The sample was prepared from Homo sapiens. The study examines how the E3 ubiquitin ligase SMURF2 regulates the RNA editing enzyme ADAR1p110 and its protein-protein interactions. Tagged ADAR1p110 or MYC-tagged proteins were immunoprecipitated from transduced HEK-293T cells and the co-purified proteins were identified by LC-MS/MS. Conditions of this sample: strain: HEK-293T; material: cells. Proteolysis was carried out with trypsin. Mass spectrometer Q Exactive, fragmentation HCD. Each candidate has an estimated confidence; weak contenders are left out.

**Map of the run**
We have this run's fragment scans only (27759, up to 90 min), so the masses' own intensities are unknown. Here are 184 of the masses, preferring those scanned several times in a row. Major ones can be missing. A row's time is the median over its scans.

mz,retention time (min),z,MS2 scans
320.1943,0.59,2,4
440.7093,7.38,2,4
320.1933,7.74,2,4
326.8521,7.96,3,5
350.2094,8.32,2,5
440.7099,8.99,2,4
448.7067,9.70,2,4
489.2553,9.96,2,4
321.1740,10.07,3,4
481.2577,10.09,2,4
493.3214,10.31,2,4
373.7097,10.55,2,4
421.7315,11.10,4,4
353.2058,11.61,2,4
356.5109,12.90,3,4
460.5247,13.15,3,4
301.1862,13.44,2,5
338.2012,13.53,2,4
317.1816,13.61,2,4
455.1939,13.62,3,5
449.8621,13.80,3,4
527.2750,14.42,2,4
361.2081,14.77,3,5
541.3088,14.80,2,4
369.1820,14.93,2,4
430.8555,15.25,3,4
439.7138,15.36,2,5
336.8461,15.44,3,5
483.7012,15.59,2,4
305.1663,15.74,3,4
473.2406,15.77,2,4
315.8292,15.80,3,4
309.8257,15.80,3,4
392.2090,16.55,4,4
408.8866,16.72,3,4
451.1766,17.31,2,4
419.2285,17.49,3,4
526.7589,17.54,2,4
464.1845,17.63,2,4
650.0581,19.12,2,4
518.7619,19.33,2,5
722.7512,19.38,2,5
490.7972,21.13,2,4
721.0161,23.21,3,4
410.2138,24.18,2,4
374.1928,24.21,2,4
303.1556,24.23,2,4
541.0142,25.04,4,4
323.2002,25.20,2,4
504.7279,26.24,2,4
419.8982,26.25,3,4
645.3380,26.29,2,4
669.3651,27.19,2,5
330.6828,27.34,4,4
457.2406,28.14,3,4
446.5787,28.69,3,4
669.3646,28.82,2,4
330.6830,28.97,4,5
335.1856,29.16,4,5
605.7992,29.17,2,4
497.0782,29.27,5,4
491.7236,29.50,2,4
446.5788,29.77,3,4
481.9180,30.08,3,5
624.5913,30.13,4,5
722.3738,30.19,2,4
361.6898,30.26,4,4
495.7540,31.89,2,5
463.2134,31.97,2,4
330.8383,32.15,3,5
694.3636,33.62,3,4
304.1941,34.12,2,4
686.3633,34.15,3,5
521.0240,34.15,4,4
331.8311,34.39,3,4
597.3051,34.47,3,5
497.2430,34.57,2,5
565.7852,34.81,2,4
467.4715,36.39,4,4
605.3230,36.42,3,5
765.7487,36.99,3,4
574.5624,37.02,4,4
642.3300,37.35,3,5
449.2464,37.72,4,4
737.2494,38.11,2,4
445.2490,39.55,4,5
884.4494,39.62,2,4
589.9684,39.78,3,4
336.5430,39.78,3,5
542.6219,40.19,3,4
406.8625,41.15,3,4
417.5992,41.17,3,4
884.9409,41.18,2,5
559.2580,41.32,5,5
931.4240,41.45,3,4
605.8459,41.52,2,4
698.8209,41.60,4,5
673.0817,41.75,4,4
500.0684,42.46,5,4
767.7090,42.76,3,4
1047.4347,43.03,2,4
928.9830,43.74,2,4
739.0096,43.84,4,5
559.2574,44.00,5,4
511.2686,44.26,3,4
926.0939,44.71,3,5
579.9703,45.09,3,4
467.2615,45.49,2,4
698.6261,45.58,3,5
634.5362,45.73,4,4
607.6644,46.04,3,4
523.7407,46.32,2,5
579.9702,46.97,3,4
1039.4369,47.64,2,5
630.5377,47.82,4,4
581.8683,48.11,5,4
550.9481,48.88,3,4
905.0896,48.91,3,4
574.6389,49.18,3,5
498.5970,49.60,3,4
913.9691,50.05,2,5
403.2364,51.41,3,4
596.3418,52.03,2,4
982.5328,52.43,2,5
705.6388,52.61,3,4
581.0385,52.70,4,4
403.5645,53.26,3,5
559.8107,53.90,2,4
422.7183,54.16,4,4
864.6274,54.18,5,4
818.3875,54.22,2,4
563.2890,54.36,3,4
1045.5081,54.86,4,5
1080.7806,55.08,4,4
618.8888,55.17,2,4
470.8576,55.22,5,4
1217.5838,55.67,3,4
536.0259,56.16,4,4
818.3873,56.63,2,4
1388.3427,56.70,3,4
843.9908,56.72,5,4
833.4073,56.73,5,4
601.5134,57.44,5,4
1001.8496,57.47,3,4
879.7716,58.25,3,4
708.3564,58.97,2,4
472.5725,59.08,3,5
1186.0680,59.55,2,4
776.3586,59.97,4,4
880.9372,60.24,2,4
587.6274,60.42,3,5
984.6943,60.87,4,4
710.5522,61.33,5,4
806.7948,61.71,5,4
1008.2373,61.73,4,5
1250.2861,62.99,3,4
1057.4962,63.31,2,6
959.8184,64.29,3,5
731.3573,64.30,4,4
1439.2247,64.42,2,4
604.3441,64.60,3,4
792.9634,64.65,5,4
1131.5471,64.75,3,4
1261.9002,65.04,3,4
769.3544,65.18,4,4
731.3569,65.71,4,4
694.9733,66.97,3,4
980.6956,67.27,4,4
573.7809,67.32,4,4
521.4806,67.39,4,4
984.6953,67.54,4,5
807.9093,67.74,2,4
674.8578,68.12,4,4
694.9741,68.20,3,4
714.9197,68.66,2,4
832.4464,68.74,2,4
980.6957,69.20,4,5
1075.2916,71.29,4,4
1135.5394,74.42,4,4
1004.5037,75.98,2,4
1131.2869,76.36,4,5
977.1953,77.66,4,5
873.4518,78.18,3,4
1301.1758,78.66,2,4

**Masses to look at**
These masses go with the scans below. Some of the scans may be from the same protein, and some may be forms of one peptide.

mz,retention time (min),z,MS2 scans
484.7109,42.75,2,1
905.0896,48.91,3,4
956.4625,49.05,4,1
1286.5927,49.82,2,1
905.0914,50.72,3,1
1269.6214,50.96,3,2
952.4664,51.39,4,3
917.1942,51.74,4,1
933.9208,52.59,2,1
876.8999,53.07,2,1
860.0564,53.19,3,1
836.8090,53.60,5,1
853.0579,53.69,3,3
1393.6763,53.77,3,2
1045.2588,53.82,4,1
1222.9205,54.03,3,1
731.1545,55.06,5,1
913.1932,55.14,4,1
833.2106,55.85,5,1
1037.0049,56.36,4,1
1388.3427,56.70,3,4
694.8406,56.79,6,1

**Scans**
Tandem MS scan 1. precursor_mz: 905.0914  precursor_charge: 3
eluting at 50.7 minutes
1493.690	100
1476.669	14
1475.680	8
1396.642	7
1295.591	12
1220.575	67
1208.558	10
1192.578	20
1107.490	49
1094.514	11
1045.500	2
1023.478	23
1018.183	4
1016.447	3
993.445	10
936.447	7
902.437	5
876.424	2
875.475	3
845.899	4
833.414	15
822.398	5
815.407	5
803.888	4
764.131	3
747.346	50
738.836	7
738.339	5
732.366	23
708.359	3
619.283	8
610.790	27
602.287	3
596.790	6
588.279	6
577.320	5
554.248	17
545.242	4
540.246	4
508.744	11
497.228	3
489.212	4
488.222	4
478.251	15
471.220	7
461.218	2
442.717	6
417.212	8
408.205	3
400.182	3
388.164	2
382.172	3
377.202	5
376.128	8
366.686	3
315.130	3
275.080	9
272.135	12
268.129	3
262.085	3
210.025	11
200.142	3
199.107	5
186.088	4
Candidates:
* RN[Deamidated]AEFLTC[Carbamidomethyl]NIPTSNASNNMVTTEK: 0.90
Peak annotations: y14 1493.690; b10 1220.575; y14 2+ 747.346; b9 1107.490; b10 2+ 610.790; b6 732.366; y9 1023.478; a10 1192.578; b9 2+ 554.248; b7 833.414; y4 478.251; y14-NH3 1476.669; b2 272.135; y12 1295.591; y10 1094.514; b8 993.445; y11 1208.558; internal-C[Carbamidomethyl]N 275.080; b7 2+ 417.212; b5 619.283; internal-TC[Carbamidomethyl]N 376.128; y14-H2O 1475.680; y13 1396.642; y14-NH3 2+ 738.836; internal-PTSNA 471.220; y8 936.447; y3 377.202; y7 822.398; internal-PT 199.107; y14-H2O 2+ 738.339; y5 577.320; b7-H2O 815.407; internal-LTC[Carbamidomethyl]N 489.212; b9-H2O 2+ 545.242; y15 2+ 803.888; internal-NA 186.088; b15 2+ 845.899; b8-H2O 2+ 488.222; internal-TC[Carbamidomethyl] 262.085; internal-PTSN 400.182; b6 2+ 366.686; b7-H2O 2+ 408.205; y6 708.359; b8 2+ 497.228; internal-C[Carbamidomethyl]NI 388.164

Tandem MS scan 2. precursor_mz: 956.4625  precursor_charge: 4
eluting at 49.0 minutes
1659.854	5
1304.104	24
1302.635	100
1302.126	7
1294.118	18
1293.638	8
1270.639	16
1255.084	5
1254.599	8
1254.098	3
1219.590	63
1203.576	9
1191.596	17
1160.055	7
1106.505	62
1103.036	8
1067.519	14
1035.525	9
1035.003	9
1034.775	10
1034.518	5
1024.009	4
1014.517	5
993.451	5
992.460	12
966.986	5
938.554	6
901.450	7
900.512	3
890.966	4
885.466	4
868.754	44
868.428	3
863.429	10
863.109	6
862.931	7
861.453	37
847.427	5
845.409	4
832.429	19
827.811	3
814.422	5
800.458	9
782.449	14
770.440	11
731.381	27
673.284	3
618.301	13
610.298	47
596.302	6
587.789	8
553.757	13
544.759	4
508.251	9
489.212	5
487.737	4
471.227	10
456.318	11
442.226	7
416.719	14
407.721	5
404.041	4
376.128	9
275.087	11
Candidates:
* RNAEFLTC[Carbamidomethyl]NIPTSNASNNM[Oxidation]VTTEKVEN[Deamidated]GQEPVIK: 0.98
Peak annotations: y24 2+ 1302.635; b10 1219.590; b9 1106.505; b10 2+ 610.298; y24 3+ 868.754; b6 731.381; b7 832.429; y24-NH3 2+ 1294.118; a10 1191.596; b7 2+ 416.719; y19 2+ 1067.519; b9 2+ 553.757; b5 618.301; b8 992.460; y7 770.440; y4 456.318; b4 471.227; y22 2+ 1203.576; y19-CH4SO 2+ 1035.525; internal-TC[Carbamidomethyl]N 376.128; y23 2+ M+1 1254.599; y20 2+ 1103.036; y21 2+ 1160.055; y16-NH3 2+ 901.450; b7-H2O 814.422; internal-LTC[Carbamidomethyl]N 489.212; y9 1014.517; y17 2+ 966.986; y8 885.466; y18 2+ 1024.009; b15 2+ 845.409; y23 2+ 1254.098

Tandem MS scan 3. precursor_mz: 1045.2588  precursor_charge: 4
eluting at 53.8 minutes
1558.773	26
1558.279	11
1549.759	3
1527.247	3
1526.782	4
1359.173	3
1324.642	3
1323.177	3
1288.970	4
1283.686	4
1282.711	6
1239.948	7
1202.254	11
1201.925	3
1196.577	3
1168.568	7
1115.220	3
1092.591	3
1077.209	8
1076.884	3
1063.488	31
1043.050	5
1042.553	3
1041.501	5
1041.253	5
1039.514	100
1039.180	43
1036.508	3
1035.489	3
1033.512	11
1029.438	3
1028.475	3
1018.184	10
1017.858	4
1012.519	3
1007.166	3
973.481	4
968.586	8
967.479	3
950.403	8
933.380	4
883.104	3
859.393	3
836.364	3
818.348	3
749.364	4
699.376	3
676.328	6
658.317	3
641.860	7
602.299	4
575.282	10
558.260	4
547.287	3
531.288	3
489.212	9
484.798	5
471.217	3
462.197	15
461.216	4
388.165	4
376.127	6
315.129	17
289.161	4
Candidates:
* NAEFLTC[Carbamidomethyl]NIPTSNASNNM[Oxidation]VTTEKVENGQEPVIKLENR: 0.90
Peak annotations: y28 3+ M+1 1039.514; y28 3+ 1039.180; b9 1063.488; y28 2+ M+1 1558.773; b3 315.129; b4 462.197; y32 3+ M+1 1202.254; y28 2+ 1558.279; b5 575.282; internal-LTC[Carbamidomethyl]N 489.212; y29 3+ M+1 1077.209; y8 968.586; b8 950.403; y11 2+ 641.860; b6 676.328; internal-TC[Carbamidomethyl]N 376.127; y11 1282.711; y8 2+ 484.798; y18 2+ M+1 1043.050; b8-NH3 933.380; internal-C[Carbamidomethyl]NI 388.165; b5-NH3 558.260; y2 289.161; y29 3+ 1076.884; y32 3+ 1201.925; y23 2+ 1323.177; y28-NH3 2+ 1549.759; b6-H2O 658.317; a5 547.287; internal-PTSNA 471.217; a9 1035.489; y4 531.288; y18 2+ 1042.553; b7-H2O 818.348; b7 836.364

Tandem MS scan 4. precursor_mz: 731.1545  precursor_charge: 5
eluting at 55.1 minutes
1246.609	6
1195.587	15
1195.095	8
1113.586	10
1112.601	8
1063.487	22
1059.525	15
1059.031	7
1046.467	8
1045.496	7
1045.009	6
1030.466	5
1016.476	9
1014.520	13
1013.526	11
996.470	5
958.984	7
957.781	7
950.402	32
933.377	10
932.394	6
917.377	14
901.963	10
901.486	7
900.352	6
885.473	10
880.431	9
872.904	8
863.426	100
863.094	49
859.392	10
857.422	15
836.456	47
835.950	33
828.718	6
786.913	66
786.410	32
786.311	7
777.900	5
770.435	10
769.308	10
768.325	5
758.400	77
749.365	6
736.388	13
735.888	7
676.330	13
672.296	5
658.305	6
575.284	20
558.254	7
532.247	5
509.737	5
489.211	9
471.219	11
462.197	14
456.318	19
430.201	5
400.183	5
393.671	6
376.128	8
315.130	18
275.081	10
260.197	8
Candidates:
* NAEFLTC[Carbamidomethyl]NIPTSNASNNMVTTEKVEN[Deamidated]GQEPVIK isolated at M+1: 0.85
Peak annotations: y24 3+ 863.426; y14 2+ 786.913; y15 2+ 836.456; b8 950.402; b9 1063.487; b5 575.284; y4 456.318; b3 315.130; y22 2+ 1195.587; y19 2+ 1059.525; b4 462.197; b6 676.330; y13 2+ 736.388; y9 1014.520; internal-PTSNA 471.219; y16 2+ 901.963; b8-NH3 933.377; y8 885.473; y10 1113.586; internal-C[Carbamidomethyl]N 275.081; y7 770.435; internal-LTC[Carbamidomethyl]N 489.211; internal-TC[Carbamidomethyl]N 376.128; b9-NH3 1046.467; y2 260.197; y17 2+ 958.984; b5-NH3 558.254; b8-H2O 932.394; internal-PTSN 400.183; y14-H2O 2+ 777.900

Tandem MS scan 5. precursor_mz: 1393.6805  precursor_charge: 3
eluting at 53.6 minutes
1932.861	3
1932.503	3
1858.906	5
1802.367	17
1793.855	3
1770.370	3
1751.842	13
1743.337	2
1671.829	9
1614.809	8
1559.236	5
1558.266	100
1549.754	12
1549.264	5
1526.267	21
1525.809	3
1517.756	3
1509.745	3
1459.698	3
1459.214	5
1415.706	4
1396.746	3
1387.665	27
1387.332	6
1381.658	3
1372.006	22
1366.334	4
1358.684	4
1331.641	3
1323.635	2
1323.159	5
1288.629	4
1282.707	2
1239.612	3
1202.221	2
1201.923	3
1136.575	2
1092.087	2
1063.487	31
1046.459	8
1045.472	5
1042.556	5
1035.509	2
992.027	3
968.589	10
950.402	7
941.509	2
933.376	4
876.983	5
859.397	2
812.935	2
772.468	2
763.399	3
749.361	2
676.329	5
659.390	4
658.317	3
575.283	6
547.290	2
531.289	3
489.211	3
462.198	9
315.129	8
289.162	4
Candidates:
* NAEFLTC[Carbamidomethyl]NIPTSNASNNM[Oxidation]VTTEKVENGQEPVIKLENR isolated at M+1: 0.99
Peak annotations: y28 2+ 1558.266; b9 1063.487; precursor-NH3 3+ 1387.665; precursor-CH4SO 3+ 1372.006; y28-CH4SO 2+ 1526.267; y32 2+ 1802.367; y31 2+ 1751.842; y28-NH3 2+ 1549.754; y8 968.589; b4 462.198; y30 2+ 1671.829; b9-NH3 1046.459; y29 2+ 1614.809; b3 315.129; b8 950.402; precursor-H2O 3+ 1387.332; b5 575.283; b6 676.329; b9-H2O 1045.472; y33 2+ 1858.906; y18 2+ 1042.556; y23 2+ 1323.159; y26 2+ 1459.214; y28-H2O 2+ 1549.264; y15 2+ 876.983; y24 2+ 1358.684; b8-NH3 933.376; y2 289.162; y25 2+ 1415.706; y34 3+ 1288.629; y5 659.390; y32-NH3 2+ 1793.855; y35 3+ 1331.641; y4 531.289; y32-CH4SO 2+ 1770.370; b6-H2O 658.317; y12 1396.746; y13 1525.809; y27 2+ 1509.745; y17 2+ 992.027; y13 2+ 763.399; internal-LTC[Carbamidomethyl]N 489.211; y31-NH3 2+ 1743.337; y19 2+ 1092.087; y14 2+ 812.935; y16 2+ 941.509; y11 1282.707; y6 772.468; a5 547.290

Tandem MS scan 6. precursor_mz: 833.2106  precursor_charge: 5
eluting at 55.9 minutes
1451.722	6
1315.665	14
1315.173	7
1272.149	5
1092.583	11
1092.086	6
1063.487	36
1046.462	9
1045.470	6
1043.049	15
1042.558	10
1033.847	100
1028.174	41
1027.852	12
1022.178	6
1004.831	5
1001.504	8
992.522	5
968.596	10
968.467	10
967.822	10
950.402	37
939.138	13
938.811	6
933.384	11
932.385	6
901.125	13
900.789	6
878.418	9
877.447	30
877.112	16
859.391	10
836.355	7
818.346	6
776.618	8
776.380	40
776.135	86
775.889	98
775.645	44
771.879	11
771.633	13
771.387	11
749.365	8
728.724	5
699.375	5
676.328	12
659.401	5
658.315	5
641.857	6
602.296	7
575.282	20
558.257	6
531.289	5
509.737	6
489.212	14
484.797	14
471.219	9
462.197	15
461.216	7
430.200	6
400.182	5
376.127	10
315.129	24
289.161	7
Against scan 3, this peptide measures about 15.99 Da lighter. Shared peaks include scan 3's b8, b9, y2, y4, y8, y8 2+, y11 2+ and y18 2+. Shifted by that mass, divided by the ion's charge: that scan's y23 2+ to 1315.173, y28 3+ to 1033.847.
Candidates:
* NAEFLTC[Carbamidomethyl]NIPTSNASNNMVTTEKVENGQEPVIKLENR: 0.99
Peak annotations: y28 3+ 1033.847; b8 950.402; b9 1063.487; y23 3+ M+1 877.447; b3 315.129; b5 575.282; y23 3+ 877.112; b4 462.197; internal-LTC[Carbamidomethyl]N 489.212; y23 2+ M+1 1315.665; y8 2+ 484.797; y24 3+ M+1 901.125; y25 3+ M+1 939.138; b6 676.328; b8-NH3 933.384; y19 2+ M+1 1092.583; y8 968.596; y26 3+ 967.822; internal-TC[Carbamidomethyl]N 376.127; y18 2+ 1042.558; b9-NH3 1046.462; internal-PTSNA 471.219; y27 3+ 1001.504; b7 836.355; y23 2+ 1315.173; y2 289.161; y24 3+ 900.789; b8-H2O 932.385; y11 2+ 641.857; y19 2+ 1092.086; b5-NH3 558.257; b7-H2O 818.346; b9-H2O 1045.470; y25 3+ 938.811; internal-PTSN 400.182; y4 531.289; b6-H2O 658.315

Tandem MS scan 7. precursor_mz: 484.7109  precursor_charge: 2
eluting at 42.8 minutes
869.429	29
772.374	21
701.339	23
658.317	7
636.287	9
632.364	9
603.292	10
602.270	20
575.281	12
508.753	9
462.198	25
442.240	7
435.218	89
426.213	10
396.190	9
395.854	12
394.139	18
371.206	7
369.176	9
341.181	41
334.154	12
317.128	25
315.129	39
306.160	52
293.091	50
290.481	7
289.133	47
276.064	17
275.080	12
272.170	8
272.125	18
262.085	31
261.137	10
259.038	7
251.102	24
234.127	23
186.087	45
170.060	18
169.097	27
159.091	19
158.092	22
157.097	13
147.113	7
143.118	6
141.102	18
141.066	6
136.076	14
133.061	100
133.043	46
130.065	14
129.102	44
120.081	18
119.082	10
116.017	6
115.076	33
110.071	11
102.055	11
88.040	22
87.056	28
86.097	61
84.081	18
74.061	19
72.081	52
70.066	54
Relative to scan 6, this peptide measures about 3193.61 Da lighter. Recurring here: scan 6's b3, b4 and b5.
Candidates:
* NAEFLTC[Carbamidomethyl]N: 0.99
Peak annotations: y1 133.061; L/I immonium 86.097; y2 293.091; C(cam) immonium 133.043; b2 186.087; b3 315.129; a1 87.056; b4 462.198; a2 158.092; T immonium 74.061; y3 394.139; F immonium 120.081; y2-NH3 276.064; b5 575.281; y2-H2O 275.080; E immonium 102.055; b6-H2O 658.317

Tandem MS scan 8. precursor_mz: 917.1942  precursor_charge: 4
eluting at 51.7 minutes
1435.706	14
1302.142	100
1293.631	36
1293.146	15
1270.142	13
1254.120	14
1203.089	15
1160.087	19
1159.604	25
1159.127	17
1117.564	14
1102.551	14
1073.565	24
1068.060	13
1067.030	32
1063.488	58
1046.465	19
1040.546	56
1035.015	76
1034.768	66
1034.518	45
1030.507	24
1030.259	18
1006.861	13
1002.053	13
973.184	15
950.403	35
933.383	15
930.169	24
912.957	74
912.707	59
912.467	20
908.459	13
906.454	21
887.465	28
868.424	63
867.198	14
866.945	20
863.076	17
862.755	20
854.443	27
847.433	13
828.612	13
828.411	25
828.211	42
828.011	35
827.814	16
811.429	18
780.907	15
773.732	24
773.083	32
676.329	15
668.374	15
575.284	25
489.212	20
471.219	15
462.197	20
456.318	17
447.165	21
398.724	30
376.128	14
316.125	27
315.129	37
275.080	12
Compared with scan 3, this peptide measures about 512.26 Da lighter. Shared peaks include that scan's b3, b4, b5, b6, b8 and b9. Shifted by that mass, divided by the ion's charge: that scan's y8 to 456.318 (y4 here), y23 2+ to 1067.030 (y19 2+ here), y28 2+ to 1302.142 (y24 2+ here), y28 3+ to 868.424 (y24 3+ here).
Candidates:
* NAEFLTC[Carbamidomethyl]NIPTSNASNNM[Oxidation]VTTEKVENGQEPVIK: 0.90
Peak annotations: y24 2+ 1302.142; y24 3+ 868.424; b9 1063.488; b3 315.129; y24-NH3 2+ 1293.631; b8 950.403; y19 2+ 1067.030; internal-SNN 316.125; b5 575.284; internal-LTC[Carbamidomethyl]N 489.212; b4 462.197; b9-NH3 1046.465; y4 456.318; b6 676.329; internal-PTSNA 471.219; y22 2+ 1203.089; b8-NH3 933.383; internal-TC[Carbamidomethyl]N 376.128; y20 2+ 1102.551; y24-CH4SO 2+ 1270.142

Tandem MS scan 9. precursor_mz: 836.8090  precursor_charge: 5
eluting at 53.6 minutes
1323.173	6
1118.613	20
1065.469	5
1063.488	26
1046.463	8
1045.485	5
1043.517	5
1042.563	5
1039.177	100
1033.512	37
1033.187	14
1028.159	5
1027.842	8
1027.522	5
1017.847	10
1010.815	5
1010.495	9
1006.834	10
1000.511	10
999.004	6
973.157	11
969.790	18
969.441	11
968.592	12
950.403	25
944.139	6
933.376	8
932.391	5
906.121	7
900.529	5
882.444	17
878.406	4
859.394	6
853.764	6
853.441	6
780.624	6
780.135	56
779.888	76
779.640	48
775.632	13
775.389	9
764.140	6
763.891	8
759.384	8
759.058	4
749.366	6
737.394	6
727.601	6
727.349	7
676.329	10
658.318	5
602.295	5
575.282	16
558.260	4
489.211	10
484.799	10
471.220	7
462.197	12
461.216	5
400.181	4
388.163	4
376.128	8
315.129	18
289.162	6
Candidates:
* NAEFLTC[Carbamidomethyl]NIPTSNASNNM[Oxidation]VTTEKVENGQEPVIKLENR isolated at M+2: 0.60
* NAEFLTC[Carbamidomethyl]NIPTSNASNNM[Oxidation]VTTEKVEN[Deamidated]GQEPVIKLENR isolated at M+1: 0.10
* NAEFLTC[Carbamidomethyl]NIPTSN[Deamidated]ASNNM[Oxidation]VTTEKVENGQEPVIKLENR isolated at M+1: 0.05
The 1 Da shift has two readings: isotope or deamidation.
Peak annotations (top candidate): y28 3+ 1039.177; b9 1063.488; b8 950.403; b3 315.129; y23 3+ 882.444; b5 575.282; b4 462.197; y8 968.592; y26 3+ 973.157; internal-LTC[Carbamidomethyl]N 489.211; b6 676.329; y8 2+ 484.799; y27 3+ 1006.834; b8-NH3 933.376; b9-NH3 1046.463; internal-TC[Carbamidomethyl]N 376.128; y24 3+ 906.121; internal-PTSNA 471.220; y23 2+ 1323.173; y25 3+ 944.139; y22 3+ 853.441; y2 289.162; b9-H2O 1045.485; b8-H2O 932.391; y18 2+ 1042.563; b6-H2O 658.318; internal-C[Carbamidomethyl]NI 388.163; internal-PTSN 400.181; b5-NH3 558.260

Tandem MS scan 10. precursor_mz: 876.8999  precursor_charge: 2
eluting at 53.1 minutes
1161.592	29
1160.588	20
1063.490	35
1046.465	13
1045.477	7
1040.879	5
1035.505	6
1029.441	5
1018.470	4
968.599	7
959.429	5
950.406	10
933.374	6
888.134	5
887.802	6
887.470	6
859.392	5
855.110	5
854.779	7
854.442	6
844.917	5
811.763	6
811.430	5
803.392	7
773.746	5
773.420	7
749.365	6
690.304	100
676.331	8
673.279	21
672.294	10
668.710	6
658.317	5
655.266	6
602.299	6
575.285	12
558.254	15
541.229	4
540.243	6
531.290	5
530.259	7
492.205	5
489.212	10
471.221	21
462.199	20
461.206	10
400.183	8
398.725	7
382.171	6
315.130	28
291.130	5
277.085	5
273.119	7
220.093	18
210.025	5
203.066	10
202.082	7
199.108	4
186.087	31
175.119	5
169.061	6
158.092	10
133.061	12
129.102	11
Compared with scan 7, the neutral mass is about 784.38 Da heavier. Shared peaks include that scan's b2, b3, b4, b5 and y1.
Candidates:
* NAEFLTC[Carbamidomethyl]NIPTSNASN: 0.99
Peak annotations: y7 690.304; b9 1063.490; b2 186.087; b3 315.130; y7-NH3 673.279; internal-PTSNA 471.221; b4 462.199; y2 220.093; b5-NH3 558.254; b9-NH3 1046.465; y1 133.061; b5 575.285; a2 158.092; y7-H2O 672.294; y2-NH3 203.066; b8 950.406; internal-LTC[Carbamidomethyl]N 489.212; internal-PTSN 400.183; b6 676.331; b9-H2O 1045.477; y3-H2O 273.119; y2-H2O 202.082; y8 803.392; b8-NH3 933.374; b2-NH3 169.061; y5 492.205; y3 291.130; b6-H2O 658.317; internal-PT 199.108

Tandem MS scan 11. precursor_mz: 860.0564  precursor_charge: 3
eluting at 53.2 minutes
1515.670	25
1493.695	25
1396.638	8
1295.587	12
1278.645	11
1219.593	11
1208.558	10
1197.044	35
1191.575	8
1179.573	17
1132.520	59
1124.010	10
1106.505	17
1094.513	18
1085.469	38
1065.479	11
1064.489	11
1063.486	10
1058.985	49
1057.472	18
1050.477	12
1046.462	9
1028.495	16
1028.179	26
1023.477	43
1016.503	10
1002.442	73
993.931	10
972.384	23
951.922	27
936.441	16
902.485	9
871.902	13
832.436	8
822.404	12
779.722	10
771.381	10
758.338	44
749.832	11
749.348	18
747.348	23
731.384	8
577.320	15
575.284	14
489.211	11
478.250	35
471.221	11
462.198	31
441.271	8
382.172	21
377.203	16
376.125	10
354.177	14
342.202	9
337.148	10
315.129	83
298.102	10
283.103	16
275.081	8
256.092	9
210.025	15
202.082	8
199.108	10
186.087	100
Candidates: no confident match

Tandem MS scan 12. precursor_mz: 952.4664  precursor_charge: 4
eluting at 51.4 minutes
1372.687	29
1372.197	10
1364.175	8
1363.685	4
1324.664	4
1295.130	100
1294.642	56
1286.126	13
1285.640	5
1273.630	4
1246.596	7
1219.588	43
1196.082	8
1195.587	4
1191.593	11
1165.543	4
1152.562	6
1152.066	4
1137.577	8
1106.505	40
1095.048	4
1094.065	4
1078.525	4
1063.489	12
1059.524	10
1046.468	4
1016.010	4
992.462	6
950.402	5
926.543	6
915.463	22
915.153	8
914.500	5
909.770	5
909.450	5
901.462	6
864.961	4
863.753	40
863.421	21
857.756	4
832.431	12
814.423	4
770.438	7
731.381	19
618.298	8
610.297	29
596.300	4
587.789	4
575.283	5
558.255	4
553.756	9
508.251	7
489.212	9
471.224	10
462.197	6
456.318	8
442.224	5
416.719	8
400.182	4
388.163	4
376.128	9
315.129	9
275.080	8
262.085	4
Candidates:
* RNAEFLTC[Carbamidomethyl]NIPTSNASNNMVTTEKVEN[Deamidated]GQEPVIK: 0.45
* RNAEFLTC[Carbamidomethyl]NIPTSNASNN[Deamidated]MVTTEKVENGQEPVIK: 0.25
* RNAEFLTC[Carbamidomethyl]NIPTSNASN[Deamidated]NMVTTEKVENGQEPVIK: 0.20
The fragments leave the site open.
Peak annotations (top candidate): b10 1219.588; b9 1106.505; y24 3+ M+1 863.753; b10 2+ 610.297; y24 3+ 863.421; b6 731.381; y24-NH3 2+ 1286.126; b7 832.431; a10 1191.593; y19 2+ 1059.524; b9 2+ 553.756; internal-TC[Carbamidomethyl]N 376.128; internal-LTC[Carbamidomethyl]N 489.212; internal-NAE 315.129; internal-C[Carbamidomethyl]N 275.080; y4 456.318; y22 2+ M+1 1196.082; b5 618.298; b7 2+ 416.719; y7 770.438; internal-NAEF 462.197; b8 992.462; y21 2+ M+1 1152.562; y20 2+ 1095.048; y22 2+ 1195.587; y18 2+ 1016.010; internal-PTSN 400.182; internal-C[Carbamidomethyl]NI 388.163; internal-TC[Carbamidomethyl] 262.085; internal-PTSNAS 558.255; y21 2+ 1152.066; b7-H2O 814.423

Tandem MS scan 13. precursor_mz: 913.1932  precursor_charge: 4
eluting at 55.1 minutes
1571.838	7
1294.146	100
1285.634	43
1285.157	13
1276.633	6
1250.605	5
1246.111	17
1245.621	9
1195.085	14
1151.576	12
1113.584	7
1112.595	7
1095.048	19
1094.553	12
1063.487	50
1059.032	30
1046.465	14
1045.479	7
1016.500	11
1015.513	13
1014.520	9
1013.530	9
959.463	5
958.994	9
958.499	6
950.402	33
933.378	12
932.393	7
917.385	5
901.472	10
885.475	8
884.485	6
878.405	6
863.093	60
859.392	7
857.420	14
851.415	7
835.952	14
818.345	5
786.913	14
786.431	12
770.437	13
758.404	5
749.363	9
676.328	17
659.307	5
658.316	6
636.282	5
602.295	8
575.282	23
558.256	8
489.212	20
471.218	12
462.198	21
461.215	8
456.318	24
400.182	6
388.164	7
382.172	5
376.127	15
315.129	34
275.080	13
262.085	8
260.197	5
Relative to scan 8, this peptide measures about 16.00 Da lighter. Shared peaks include that scan's b3, b4, b5, b6, b8, b9 and y4. Moved by the same mass, divided by the ion's charge: that scan's y19 2+ to 1059.032, y20 2+ to 1094.553, y22 2+ to 1195.085, y24 2+ to 1294.146, y24 3+ to 863.093.
Candidates:
* NAEFLTC[Carbamidomethyl]NIPTSNASNNMVTTEKVENGQEPVIK: 0.99
Peak annotations: y24 2+ 1294.146; y24 3+ 863.093; b9 1063.487; y24-NH3 2+ 1285.634; b3 315.129; b8 950.402; y19 2+ 1059.032; y4 456.318; b5 575.282; b4 462.198; internal-LTC[Carbamidomethyl]N 489.212; y20 2+ M+1 1095.048; b6 676.328; internal-TC[Carbamidomethyl]N 376.127; b9-NH3 1046.465; y22 2+ 1195.085; y15 2+ 835.952; internal-C[Carbamidomethyl]N 275.080; y7 770.437; y18 2+ 1015.513; b8-NH3 933.378; y21 2+ 1151.576; y20 2+ 1094.553; internal-PTSNA 471.218; y16 2+ 901.472; y9 1013.530; y17 2+ M+1 958.994; y23 2+ 1245.621; internal-TC[Carbamidomethyl] 262.085; b5-NH3 558.256; internal-C[Carbamidomethyl]NI 388.164; b9-H2O 1045.479; y14 1571.838; y10 1112.595; b8-H2O 932.393; y17 2+ 958.499; internal-PTSN 400.182; y8 884.485; b6-H2O 658.316; b6-NH3 659.307; b7-H2O 818.345; y2 260.197

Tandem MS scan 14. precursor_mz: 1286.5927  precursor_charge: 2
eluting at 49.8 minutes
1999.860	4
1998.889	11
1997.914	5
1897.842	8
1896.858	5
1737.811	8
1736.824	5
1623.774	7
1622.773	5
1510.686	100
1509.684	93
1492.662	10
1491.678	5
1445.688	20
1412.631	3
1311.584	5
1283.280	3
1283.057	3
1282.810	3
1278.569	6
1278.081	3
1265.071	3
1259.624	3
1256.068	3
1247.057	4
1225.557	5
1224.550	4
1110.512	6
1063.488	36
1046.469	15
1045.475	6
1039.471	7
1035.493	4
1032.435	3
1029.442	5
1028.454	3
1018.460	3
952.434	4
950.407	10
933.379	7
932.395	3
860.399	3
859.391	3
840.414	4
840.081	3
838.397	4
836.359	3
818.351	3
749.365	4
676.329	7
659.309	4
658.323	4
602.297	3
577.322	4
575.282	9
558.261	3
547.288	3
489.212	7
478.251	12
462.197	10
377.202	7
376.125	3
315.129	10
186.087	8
Compared with scan 8, this peptide measures about 1093.58 Da lighter. Recurring here: scan 8's b3, b4, b5, b6, b8 and b9.
Candidates:
* NAEFLTC[Carbamidomethyl]NIPTSNASNNM[Oxidation]VTTEK: 0.99
Peak annotations: y14 M+1 1510.686; y14 1509.684; b9 1063.488; y14-CH4SO 1445.688; b9-NH3 1046.469; y4 478.251; b4 462.197; y14-NH3 1492.662; b3 315.129; b8 950.407; b5 575.282; b2 186.087; y15 M+1 1623.774; b8-NH3 933.379; y9 1039.471; y3 377.202; internal-LTC[Carbamidomethyl]N 489.212; b6 676.329; y10 1110.512; b9-H2O 1045.475; y14-H2O 1491.678; y16 1736.824; y15 1622.773; y12 1311.584; y17 1896.858; y11 M+1 1225.557; y5 577.322; y11 1224.550; y7 838.397; b6-NH3 659.309; y8 952.434; a9 1035.493; b6-H2O 658.323; b7-H2O 818.351; b7 836.359; y16-NH3 2+ 860.399; precursor-NH3 2+ 1278.081; y13 1412.631; b8-H2O 932.395; b5-NH3 558.261; internal-TC[Carbamidomethyl]N 376.125; a5 547.288

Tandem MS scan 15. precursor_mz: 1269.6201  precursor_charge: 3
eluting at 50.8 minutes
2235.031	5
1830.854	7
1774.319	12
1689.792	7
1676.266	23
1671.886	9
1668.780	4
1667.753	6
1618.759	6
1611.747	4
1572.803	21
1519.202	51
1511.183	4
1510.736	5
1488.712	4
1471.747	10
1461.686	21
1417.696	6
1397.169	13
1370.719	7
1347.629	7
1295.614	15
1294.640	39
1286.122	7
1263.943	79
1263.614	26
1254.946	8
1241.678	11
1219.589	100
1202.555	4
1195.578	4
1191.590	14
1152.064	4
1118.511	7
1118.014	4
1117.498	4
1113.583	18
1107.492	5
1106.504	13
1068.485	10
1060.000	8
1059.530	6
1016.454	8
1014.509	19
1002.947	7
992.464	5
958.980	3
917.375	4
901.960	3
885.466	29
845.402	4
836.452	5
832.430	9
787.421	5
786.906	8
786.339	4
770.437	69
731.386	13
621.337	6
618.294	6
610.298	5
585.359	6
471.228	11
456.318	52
Relative to scan 2, the neutral mass is about 15.98 Da lighter. Recurring here: scan 2's b9, b10, b10 2+, b15 2+, y4, y7, y8 and y9. Moved by the same mass, divided by the ion's charge: that scan's y17 2+ to 958.980, y19 2+ to 1059.530, y21 2+ to 1152.064, y22 2+ to 1195.578, y24 2+ to 1294.640.
Candidates:
* RNAEFLTC[Carbamidomethyl]NIPTSNASNNMVTTEKVEN[Deamidated]GQEPVIK: 0.99
Peak annotations: b10 1219.589; precursor-NH3 3+ 1263.943; y7 770.437; y4 456.318; b27 2+ 1519.202; y24 2+ 1294.640; y8 885.466; precursor-H2O 3+ 1263.614; b30 2+ 1676.266; y14 1572.803; b26 2+ 1461.686; y9 1014.509; y10 1113.583; a10 1191.590; b9 1106.504; b25 2+ 1397.169; b6 731.386; b32 2+ 1774.319; b4 471.228; y11 1241.678; y13 1471.747; b19 2+ 1068.485; y15 1671.886; b7 832.430; y14 2+ 786.906; b15 1689.792; b33 2+ 1830.854; y12 1370.719; b20 2+ M+1 1118.511; y24-NH3 2+ 1286.122; b18 2+ 1002.947; b24 2+ 1347.629; b14 1618.759; b5 618.294; y19 2+ 1059.530; b30-NH3 2+ 1667.753; b12 1417.696; y11 2+ 621.337; y5 585.359; b8 992.464; b20 2235.031; y15 2+ 836.452; b10 2+ 610.298; b29 2+ 1611.747; b20 2+ 1118.014; y30 2+ 1668.780; b15 2+ 845.402; y21 2+ 1152.064; y22 2+ 1195.578; b10-NH3 1202.555; y16 2+ 901.960; y17 2+ 958.980

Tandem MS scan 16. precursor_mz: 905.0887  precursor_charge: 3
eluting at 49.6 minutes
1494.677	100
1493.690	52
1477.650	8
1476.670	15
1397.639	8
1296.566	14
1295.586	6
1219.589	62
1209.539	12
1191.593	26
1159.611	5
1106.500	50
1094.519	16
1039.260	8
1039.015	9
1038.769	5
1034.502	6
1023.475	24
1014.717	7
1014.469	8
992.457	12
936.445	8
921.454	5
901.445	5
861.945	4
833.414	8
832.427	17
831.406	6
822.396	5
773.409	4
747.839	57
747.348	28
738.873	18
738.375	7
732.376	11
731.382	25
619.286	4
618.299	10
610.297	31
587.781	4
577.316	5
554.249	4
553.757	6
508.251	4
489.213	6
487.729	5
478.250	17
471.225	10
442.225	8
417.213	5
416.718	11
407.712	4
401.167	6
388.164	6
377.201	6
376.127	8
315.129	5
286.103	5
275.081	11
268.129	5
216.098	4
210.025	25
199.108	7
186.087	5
Same precursor as scan 1. A modification may sit on another residue here, which would move the fragments between the two sites. Recurring here: that scan's y3, y4, y5, y7, y8, y9 and y10.
Candidates:
* RNAEFLTC[Carbamidomethyl]NIPTSN[Deamidated]ASNNMVTTEK: 0.99
Peak annotations: y14 1494.677; b10 1219.589; y14 2+ 747.839; b9 1106.500; b10 2+ 610.297; a10 1191.593; b6 731.382; y9 1023.475; b7 832.427; y4 478.250; y10 1094.519; y14-H2O 1476.670; y12 1296.566; b8 992.457; y11 1209.539; b7 2+ 416.718; internal-C[Carbamidomethyl]N 275.081; b4 471.225; b5 618.299; y14-NH3 1477.650; y8 936.445; internal-TC[Carbamidomethyl]N 376.127; y13 1397.639; internal-PT 199.108; y3 377.201; internal-LTC[Carbamidomethyl]N 489.213; b9 2+ 553.757; internal-C[Carbamidomethyl]NI 388.164; internal-PTSN[Deamidated] 401.167; internal-NA 186.087; y5 577.316; b8-H2O 2+ 487.729; internal-NAE 315.129; y7 822.396; b7-H2O 2+ 407.712

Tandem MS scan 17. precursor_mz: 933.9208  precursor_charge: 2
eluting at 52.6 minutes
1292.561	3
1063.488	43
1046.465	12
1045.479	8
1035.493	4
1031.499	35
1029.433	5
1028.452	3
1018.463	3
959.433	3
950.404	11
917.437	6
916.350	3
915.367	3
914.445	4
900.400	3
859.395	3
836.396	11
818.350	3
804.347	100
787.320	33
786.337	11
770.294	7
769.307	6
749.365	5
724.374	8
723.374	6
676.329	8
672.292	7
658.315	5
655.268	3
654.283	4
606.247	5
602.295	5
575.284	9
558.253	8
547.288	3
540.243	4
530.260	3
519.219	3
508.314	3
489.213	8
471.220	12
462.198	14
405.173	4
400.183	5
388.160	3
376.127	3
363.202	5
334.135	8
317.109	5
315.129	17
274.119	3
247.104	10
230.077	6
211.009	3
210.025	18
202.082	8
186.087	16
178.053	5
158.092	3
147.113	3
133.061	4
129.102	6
Against scan 10, this peptide measures about 114.04 Da heavier. The peaks in common include that scan's b2, b3, b4, b5, b6, b8, b9 and y1. Moved by the same mass: scan 10's y2 to 334.135 (y3 here), y3 to 405.173 (y4 here), y5 to 606.247 (y6 here), y7 to 804.347 (y8 here), y8 to 917.437 (y9 here).
Candidates:
* NAEFLTC[Carbamidomethyl]NIPTSNASNN: 0.99
Peak annotations: y8 804.347; b9 1063.488; y8-NH3 787.320; b3 315.129; b2 186.087; b4 462.198; b9-NH3 1046.465; internal-PTSNA 471.220; b8 950.404; y8-H2O 786.337; y2 247.104; b5 575.284; b5-NH3 558.253; b6 676.329; internal-LTC[Carbamidomethyl]N 489.213; internal-SN 202.082; b9-H2O 1045.479; y3 334.135; y2-NH3 230.077; y9 917.437; y6 606.247; y3-NH3 317.109; internal-PTSN 400.183; b6-H2O 658.315; a9 1035.493; y1 133.061; y4 405.173; a2 158.092; internal-TC[Carbamidomethyl]N 376.127; b7-H2O 818.350; y12 1292.561; y5 519.219; y9-NH3 900.400; a5 547.288

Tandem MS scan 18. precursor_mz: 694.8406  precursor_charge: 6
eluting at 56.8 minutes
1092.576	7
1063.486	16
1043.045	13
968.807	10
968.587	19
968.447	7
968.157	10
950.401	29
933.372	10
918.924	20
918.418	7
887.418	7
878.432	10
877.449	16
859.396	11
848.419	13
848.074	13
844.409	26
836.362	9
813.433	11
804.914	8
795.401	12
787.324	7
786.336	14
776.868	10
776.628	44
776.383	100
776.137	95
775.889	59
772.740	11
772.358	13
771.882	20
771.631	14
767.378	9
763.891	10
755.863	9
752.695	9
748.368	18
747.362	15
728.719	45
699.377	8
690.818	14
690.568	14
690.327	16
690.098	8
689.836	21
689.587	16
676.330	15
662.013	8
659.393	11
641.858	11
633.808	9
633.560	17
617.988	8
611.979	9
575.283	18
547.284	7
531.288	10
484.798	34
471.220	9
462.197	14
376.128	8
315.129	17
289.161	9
Candidates:
* NAEFLTC[Carbamidomethyl]NIPTSNASNNMVTTEKVEN[Deamidated]GQEPVIKLENR isolated at M+1: 0.90
Peak annotations: y19 3+ 728.719; y8 2+ 484.798; b8 950.401; y8 968.587; b5 575.283; b3 315.129; y23 3+ 877.449; b9 1063.486; b6 676.330; b4 462.197; y22 3+ 848.419; y18 2+ 1043.045; y14 2+ 813.433; y11 2+ 641.858; y13 2+ 763.891; b8-NH3 933.372; y4 531.288; y2 289.161; internal-PTSNA 471.220; b7 836.362; y17 3+ 662.013; y12 2+ 699.377; y14-NH3 2+ 804.914; internal-TC[Carbamidomethyl]N 376.128; y19 2+ 1092.576; a5 547.284

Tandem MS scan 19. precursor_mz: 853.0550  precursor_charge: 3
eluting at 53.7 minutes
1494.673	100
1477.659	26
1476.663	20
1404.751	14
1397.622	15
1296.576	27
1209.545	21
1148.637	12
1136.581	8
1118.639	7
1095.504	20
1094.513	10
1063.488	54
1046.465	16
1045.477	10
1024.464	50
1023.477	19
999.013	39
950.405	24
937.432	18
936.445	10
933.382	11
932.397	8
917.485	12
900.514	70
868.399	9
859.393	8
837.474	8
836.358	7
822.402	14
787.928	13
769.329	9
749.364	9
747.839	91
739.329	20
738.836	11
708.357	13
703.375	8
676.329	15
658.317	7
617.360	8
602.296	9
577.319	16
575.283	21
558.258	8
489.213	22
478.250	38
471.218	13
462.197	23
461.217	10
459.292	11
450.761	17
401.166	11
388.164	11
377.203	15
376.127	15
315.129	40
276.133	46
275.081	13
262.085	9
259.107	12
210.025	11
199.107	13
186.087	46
Against scan 16, this peptide measures about 156.10 Da lighter. The peaks in common include that scan's y4, y5, y7, y11, y12, y13, y14 and y14 2+. Shifted by that mass: scan 16's b4 to 315.129 (b3 here), b5 to 462.197 (b4 here), b6 to 575.283 (b5 here), b7 to 676.329 (b6 here), b8 to 836.358 (b7 here).
Candidates:
* NAEFLTC[Carbamidomethyl]NIPTSNASN[Deamidated]NMVTTEK: 0.65
* NAEFLTC[Carbamidomethyl]NIPTSN[Deamidated]ASNNMVTTEK: 0.30
The fragments leave the site open.
Peak annotations (top candidate): y14 1494.673; y14 2+ 747.839; b9 1063.488; y9 1024.464; b2 186.087; b3 315.129; y4 478.250; y12 1296.576; y14-NH3 1477.659; b8 950.405; b4 462.197; internal-LTC[Carbamidomethyl]N 489.213; y11 1209.545; b5 575.283; y14-H2O 1476.663; y14-NH3 2+ 739.329; y10 1095.504; y8 937.432; y5 577.319; b9-NH3 1046.465; y3 377.203; internal-TC[Carbamidomethyl]N 376.127; y13 1397.622; b6 676.329; y7 822.402; internal-C[Carbamidomethyl]N 275.081; internal-PT 199.107; internal-PTSNA 471.218; y6 708.357; y14-H2O 2+ 738.836; b8-NH3 933.382; internal-C[Carbamidomethyl]NI 388.164; b9-H2O 1045.477; internal-TC[Carbamidomethyl] 262.085; b5-NH3 558.258; b8-H2O 932.397; b7 836.358; b6-H2O 658.317

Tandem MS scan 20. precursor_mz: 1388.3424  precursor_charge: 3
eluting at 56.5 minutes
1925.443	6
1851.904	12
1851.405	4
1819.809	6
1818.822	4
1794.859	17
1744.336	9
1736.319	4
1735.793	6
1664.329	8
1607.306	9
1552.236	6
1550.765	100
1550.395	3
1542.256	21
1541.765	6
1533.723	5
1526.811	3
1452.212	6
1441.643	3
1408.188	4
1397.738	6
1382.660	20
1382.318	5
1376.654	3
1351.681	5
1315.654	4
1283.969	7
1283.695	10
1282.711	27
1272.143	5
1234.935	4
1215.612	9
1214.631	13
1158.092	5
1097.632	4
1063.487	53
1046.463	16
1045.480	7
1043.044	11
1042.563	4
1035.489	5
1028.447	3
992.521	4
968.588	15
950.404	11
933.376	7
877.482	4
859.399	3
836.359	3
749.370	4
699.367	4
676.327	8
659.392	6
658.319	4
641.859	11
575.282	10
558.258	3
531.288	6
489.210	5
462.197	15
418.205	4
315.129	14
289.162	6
Compared with scan 6, the neutral mass is about 0.99 Da heavier. Recurring here: that scan's b6, b7, b8, b9, y2, y4, y8 and y11 2+. Shifted by that mass, divided by the ion's charge: scan 6's y18 2+ to 1043.044, y23 2+ to 1315.654.
Candidates:
* NAEFLTC[Carbamidomethyl]NIPTSNASNNMVTTEKVEN[Deamidated]GQEPVIKLENR: 0.98
Peak annotations: y28 2+ 1550.765; b9 1063.487; y11 1282.711; y28-NH3 2+ 1542.256; precursor-NH3 3+ 1382.660; y32 2+ 1794.859; b9-NH3 1046.463; b4 462.197; y8 968.588; b3 315.129; y33 2+ M+1 1851.904; y11 2+ 641.859; b8 950.404; y18 2+ 1043.044; b5 575.282; y31 2+ 1744.336; y29 2+ 1607.306; b6 676.327; y30 2+ 1664.329; b9-H2O 1045.480; b8-NH3 933.376; y28-H2O 2+ 1541.765; y12 1397.738; y2 289.162; y4 531.288; y22 2+ 1272.143; y20 2+ 1158.092; a9 1035.489; internal-LTC[Carbamidomethyl]N 489.210; y25 2+ 1408.188; b6-H2O 658.319; y23 2+ 1315.654; y33 2+ 1851.405; y12 2+ 699.367; y15 2+ 877.482; y17 2+ 992.521; y3 418.205; y9 1097.632; b7 836.359; b5-NH3 558.258

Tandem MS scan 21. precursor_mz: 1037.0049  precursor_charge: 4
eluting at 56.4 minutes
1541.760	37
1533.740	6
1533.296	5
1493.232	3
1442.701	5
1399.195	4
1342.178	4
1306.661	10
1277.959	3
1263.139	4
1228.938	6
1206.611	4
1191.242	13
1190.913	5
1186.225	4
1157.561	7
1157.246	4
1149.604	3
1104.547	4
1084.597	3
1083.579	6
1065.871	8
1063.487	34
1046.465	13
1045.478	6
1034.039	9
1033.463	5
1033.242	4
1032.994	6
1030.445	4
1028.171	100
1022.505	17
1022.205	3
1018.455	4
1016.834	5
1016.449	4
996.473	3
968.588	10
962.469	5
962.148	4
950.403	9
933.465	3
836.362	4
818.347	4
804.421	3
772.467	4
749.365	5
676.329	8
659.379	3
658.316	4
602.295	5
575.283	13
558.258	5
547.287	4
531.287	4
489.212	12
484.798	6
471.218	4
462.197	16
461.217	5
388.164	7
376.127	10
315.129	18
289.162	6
Candidates:
* NAEFLTC[Carbamidomethyl]NIPTSNASNNMVTTEKVEN[Ammonia-loss]GQEPVIKLENR: 0.50
* NAEFLTC[Carbamidomethyl]NIPTSNASNNMVTTEKVENGQ[Ammonia-loss]EPVIKLENR: 0.20
The fragments leave the site open.
Peak annotations (top candidate): y28 3+ 1028.171; y28 2+ 1541.760; b9 1063.487; b3 315.129; b4 462.197; y32 3+ M+1 1191.242; b9-NH3 1046.465; b5 575.283; internal-LTC[Carbamidomethyl]N 489.212; y8 968.588; y23 2+ 1306.661; internal-TC[Carbamidomethyl]N 376.127; y18 2+ 1034.039; b8 950.403; b6 676.329; y29 3+ 1065.871; internal-C[Carbamidomethyl]NI 388.164; y8 2+ 484.798; b9-H2O 1045.478; y19 2+ 1083.579; y2 289.162; b5-NH3 558.258; y26 2+ 1442.701; y32 3+ 1190.913; y25 2+ 1399.195; internal-PTSNA 471.218; b6-H2O 658.316; y24 2+ 1342.178; b7-H2O 818.347; y26 3+ 962.148; y4 531.287; y6 772.467; y22 2+ 1263.139; a5 547.287; b7 836.362; y27 2+ 1493.232; y14 2+ 804.421; y5 659.379

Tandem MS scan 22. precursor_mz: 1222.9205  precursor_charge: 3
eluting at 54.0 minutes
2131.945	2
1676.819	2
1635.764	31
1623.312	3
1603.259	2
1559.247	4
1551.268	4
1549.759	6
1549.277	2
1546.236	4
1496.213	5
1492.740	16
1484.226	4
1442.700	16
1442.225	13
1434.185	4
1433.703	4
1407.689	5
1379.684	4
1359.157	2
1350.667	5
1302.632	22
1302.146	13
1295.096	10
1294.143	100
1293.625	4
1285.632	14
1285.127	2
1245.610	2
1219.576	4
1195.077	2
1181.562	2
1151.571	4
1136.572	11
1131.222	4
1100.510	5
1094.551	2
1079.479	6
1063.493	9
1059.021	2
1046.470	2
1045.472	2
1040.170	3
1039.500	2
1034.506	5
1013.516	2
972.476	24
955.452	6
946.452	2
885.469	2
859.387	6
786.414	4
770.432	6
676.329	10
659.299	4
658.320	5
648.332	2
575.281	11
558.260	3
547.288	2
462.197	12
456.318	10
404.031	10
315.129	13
Candidates:
* NAEFLTC[Carbamidomethyl]NIPTSNASNNM[Oxidation]VTTEKVEN[Deamidated]GQEPVIK: 0.30
* NAEFLTC[Carbamidomethyl]NIPTSNASNNM[Oxidation]VTTEKVENGQEPVIK isolated at M+1: 0.15
* NAEFLTC[Carbamidomethyl]NIP[Oxidation]TSN[Deamidated]ASNNMVTTEKVENGQEPVIK: 0.15
* NAEFLTC[Carbamidomethyl]NIPTSN[Deamidated]ASNNM[Oxidation]VTTEKVENGQEPVIK: 0.10
Peak annotations (top candidate): y24 2+ 1302.632; b3 315.129; b4 462.197; b5 575.281; b6 676.329; y4 456.318; b9 1063.493; y7 770.432; y25-NH3 2+ 1350.667; b6-H2O 658.320; y26-NH3 2+ 1407.689; y27 2+ 1496.213; b6-NH3 659.299; y24-H2O 2+ 1293.625; b5-NH3 558.260; y8 885.469; a5 547.288; b9-NH3 1046.470; y25 2+ 1359.157; y19-NH3 2+ 1059.021; a6 648.332; y22-NH3 2+ 1195.077; y30 2+ 1676.819; y23-NH3 2+ 1245.610; y29 2+ 1603.259; b9-H2O 1045.472

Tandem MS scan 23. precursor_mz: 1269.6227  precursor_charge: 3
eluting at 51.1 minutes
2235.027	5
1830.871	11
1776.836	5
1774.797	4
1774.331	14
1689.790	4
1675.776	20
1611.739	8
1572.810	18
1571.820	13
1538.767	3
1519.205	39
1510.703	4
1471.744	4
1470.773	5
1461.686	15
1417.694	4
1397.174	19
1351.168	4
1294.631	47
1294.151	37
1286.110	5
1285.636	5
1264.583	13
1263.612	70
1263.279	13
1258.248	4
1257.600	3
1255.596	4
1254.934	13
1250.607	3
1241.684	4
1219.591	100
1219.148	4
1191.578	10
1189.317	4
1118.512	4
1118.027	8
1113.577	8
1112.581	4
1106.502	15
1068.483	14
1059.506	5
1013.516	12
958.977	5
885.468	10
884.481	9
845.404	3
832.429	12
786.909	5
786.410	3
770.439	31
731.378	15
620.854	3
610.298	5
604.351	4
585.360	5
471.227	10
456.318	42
The same precursor as scan 15 and at about the same time. The peaks in common include that scan's y7, y8, y10, y11, y14, y14 2+, y17 2+ and y24 2+.
Candidates:
* RNAEFLTC[Carbamidomethyl]NIPTSNASNNMVTTEKVEN[Deamidated]GQEPVIK: 0.99
Peak annotations: b10 1219.591; precursor-H2O 3+ 1263.612; y24 2+ 1294.631; y4 456.318; b27 2+ 1519.205; y7 770.439; b25 2+ 1397.174; y14 1572.810; b9 1106.502; b26 2+ 1461.686; b6 731.378; b32 2+ 1774.331; b19 2+ 1068.483; b7 832.429; b33 2+ 1830.871; b4 471.227; y8 885.468; b29 2+ 1611.739; y10 1113.577; b20 2+ 1118.027; y5 585.360; y24-NH3 2+ 1286.110; b20 2235.027; y17 2+ 958.977; b10 2+ 610.298; b16 1776.836; y14 2+ 786.909; y24-H2O 2+ 1285.636; b27-NH3 2+ 1510.703; b12 1417.694; y11 1241.684; b15 1689.790; y25 2+ 1351.168; b15 2+ 845.404

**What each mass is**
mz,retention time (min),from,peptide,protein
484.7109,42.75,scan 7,NAEFLTC[Carbamidomethyl]N,ADAR
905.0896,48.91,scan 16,RNAEFLTC[Carbamidomethyl]NIPTSN[Deamidated]ASNNMVTTEK,ADAR
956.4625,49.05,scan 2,RNAEFLTC[Carbamidomethyl]NIPTSNASNNM[Oxidation]VTTEKVEN[Deamidated]GQEPVIK,ADAR
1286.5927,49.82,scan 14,NAEFLTC[Carbamidomethyl]NIPTSNASNNM[Oxidation]VTTEK,ADAR
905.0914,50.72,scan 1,RN[Deamidated]AEFLTC[Carbamidomethyl]NIPTSNASNNMVTTEK,ADAR
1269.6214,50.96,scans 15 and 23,RNAEFLTC[Carbamidomethyl]NIPTSNASNNMVTTEKVEN[Deamidated]GQEPVIK,ADAR
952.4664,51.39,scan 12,RNAEFLTC[Carbamidomethyl]NIPTSNASNNMVTTEKVEN[Deamidated]GQEPVIK (site uncertain),ADAR
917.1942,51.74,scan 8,NAEFLTC[Carbamidomethyl]NIPTSNASNNM[Oxidation]VTTEKVENGQEPVIK,ADAR
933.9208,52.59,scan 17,NAEFLTC[Carbamidomethyl]NIPTSNASNN,ADAR
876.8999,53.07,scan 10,NAEFLTC[Carbamidomethyl]NIPTSNASN,ADAR
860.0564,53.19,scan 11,unlabelled,-
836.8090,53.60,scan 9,NAEFLTC[Carbamidomethyl]NIPTSNASNNM[Oxidation]VTTEKVENGQEPVIKLENR isolated at M+2 (uncertain),"ADAR, if the peptide is right"
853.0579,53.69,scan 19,NAEFLTC[Carbamidomethyl]NIPTSNASN[Deamidated]NMVTTEK (site uncertain),ADAR
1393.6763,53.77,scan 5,NAEFLTC[Carbamidomethyl]NIPTSNASNNM[Oxidation]VTTEKVENGQEPVIKLENR isolated at M+1,ADAR
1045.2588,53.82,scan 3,NAEFLTC[Carbamidomethyl]NIPTSNASNNM[Oxidation]VTTEKVENGQEPVIKLENR,ADAR
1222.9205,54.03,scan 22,NAEFLTC[Carbamidomethyl]NIPTSNASNNM[Oxidation]VTTEKVEN[Deamidated]GQEPVIK (only a guess),"ADAR, if the peptide is right"
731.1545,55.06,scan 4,NAEFLTC[Carbamidomethyl]NIPTSNASNNMVTTEKVEN[Deamidated]GQEPVIK isolated at M+1,ADAR
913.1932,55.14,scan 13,NAEFLTC[Carbamidomethyl]NIPTSNASNNMVTTEKVENGQEPVIK,ADAR
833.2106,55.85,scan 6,NAEFLTC[Carbamidomethyl]NIPTSNASNNMVTTEKVENGQEPVIKLENR,ADAR
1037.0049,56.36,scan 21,NAEFLTC[Carbamidomethyl]NIPTSNASNNMVTTEKVEN[Ammonia-loss]GQEPVIKLENR (only a guess),"ADAR, if the peptide is right"
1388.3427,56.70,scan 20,NAEFLTC[Carbamidomethyl]NIPTSNASNNMVTTEKVEN[Deamidated]GQEPVIKLENR,ADAR
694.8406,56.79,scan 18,NAEFLTC[Carbamidomethyl]NIPTSNASNNMVTTEKVEN[Deamidated]GQEPVIKLENR isolated at M+1,ADAR

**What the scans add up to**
- Scans 1, 2, 3, 4, 5, 6, 7, 8, 10, 12, 13, 14, 15, 16, 17, 18, 19, 20 and 23: 8 peptides of Double-stranded RNA-specific adenosine deaminase (ADAR, P55265). These scans cover residues 385-422 of its 1226 residues. Scans 9, 21 and 22 may belong here too.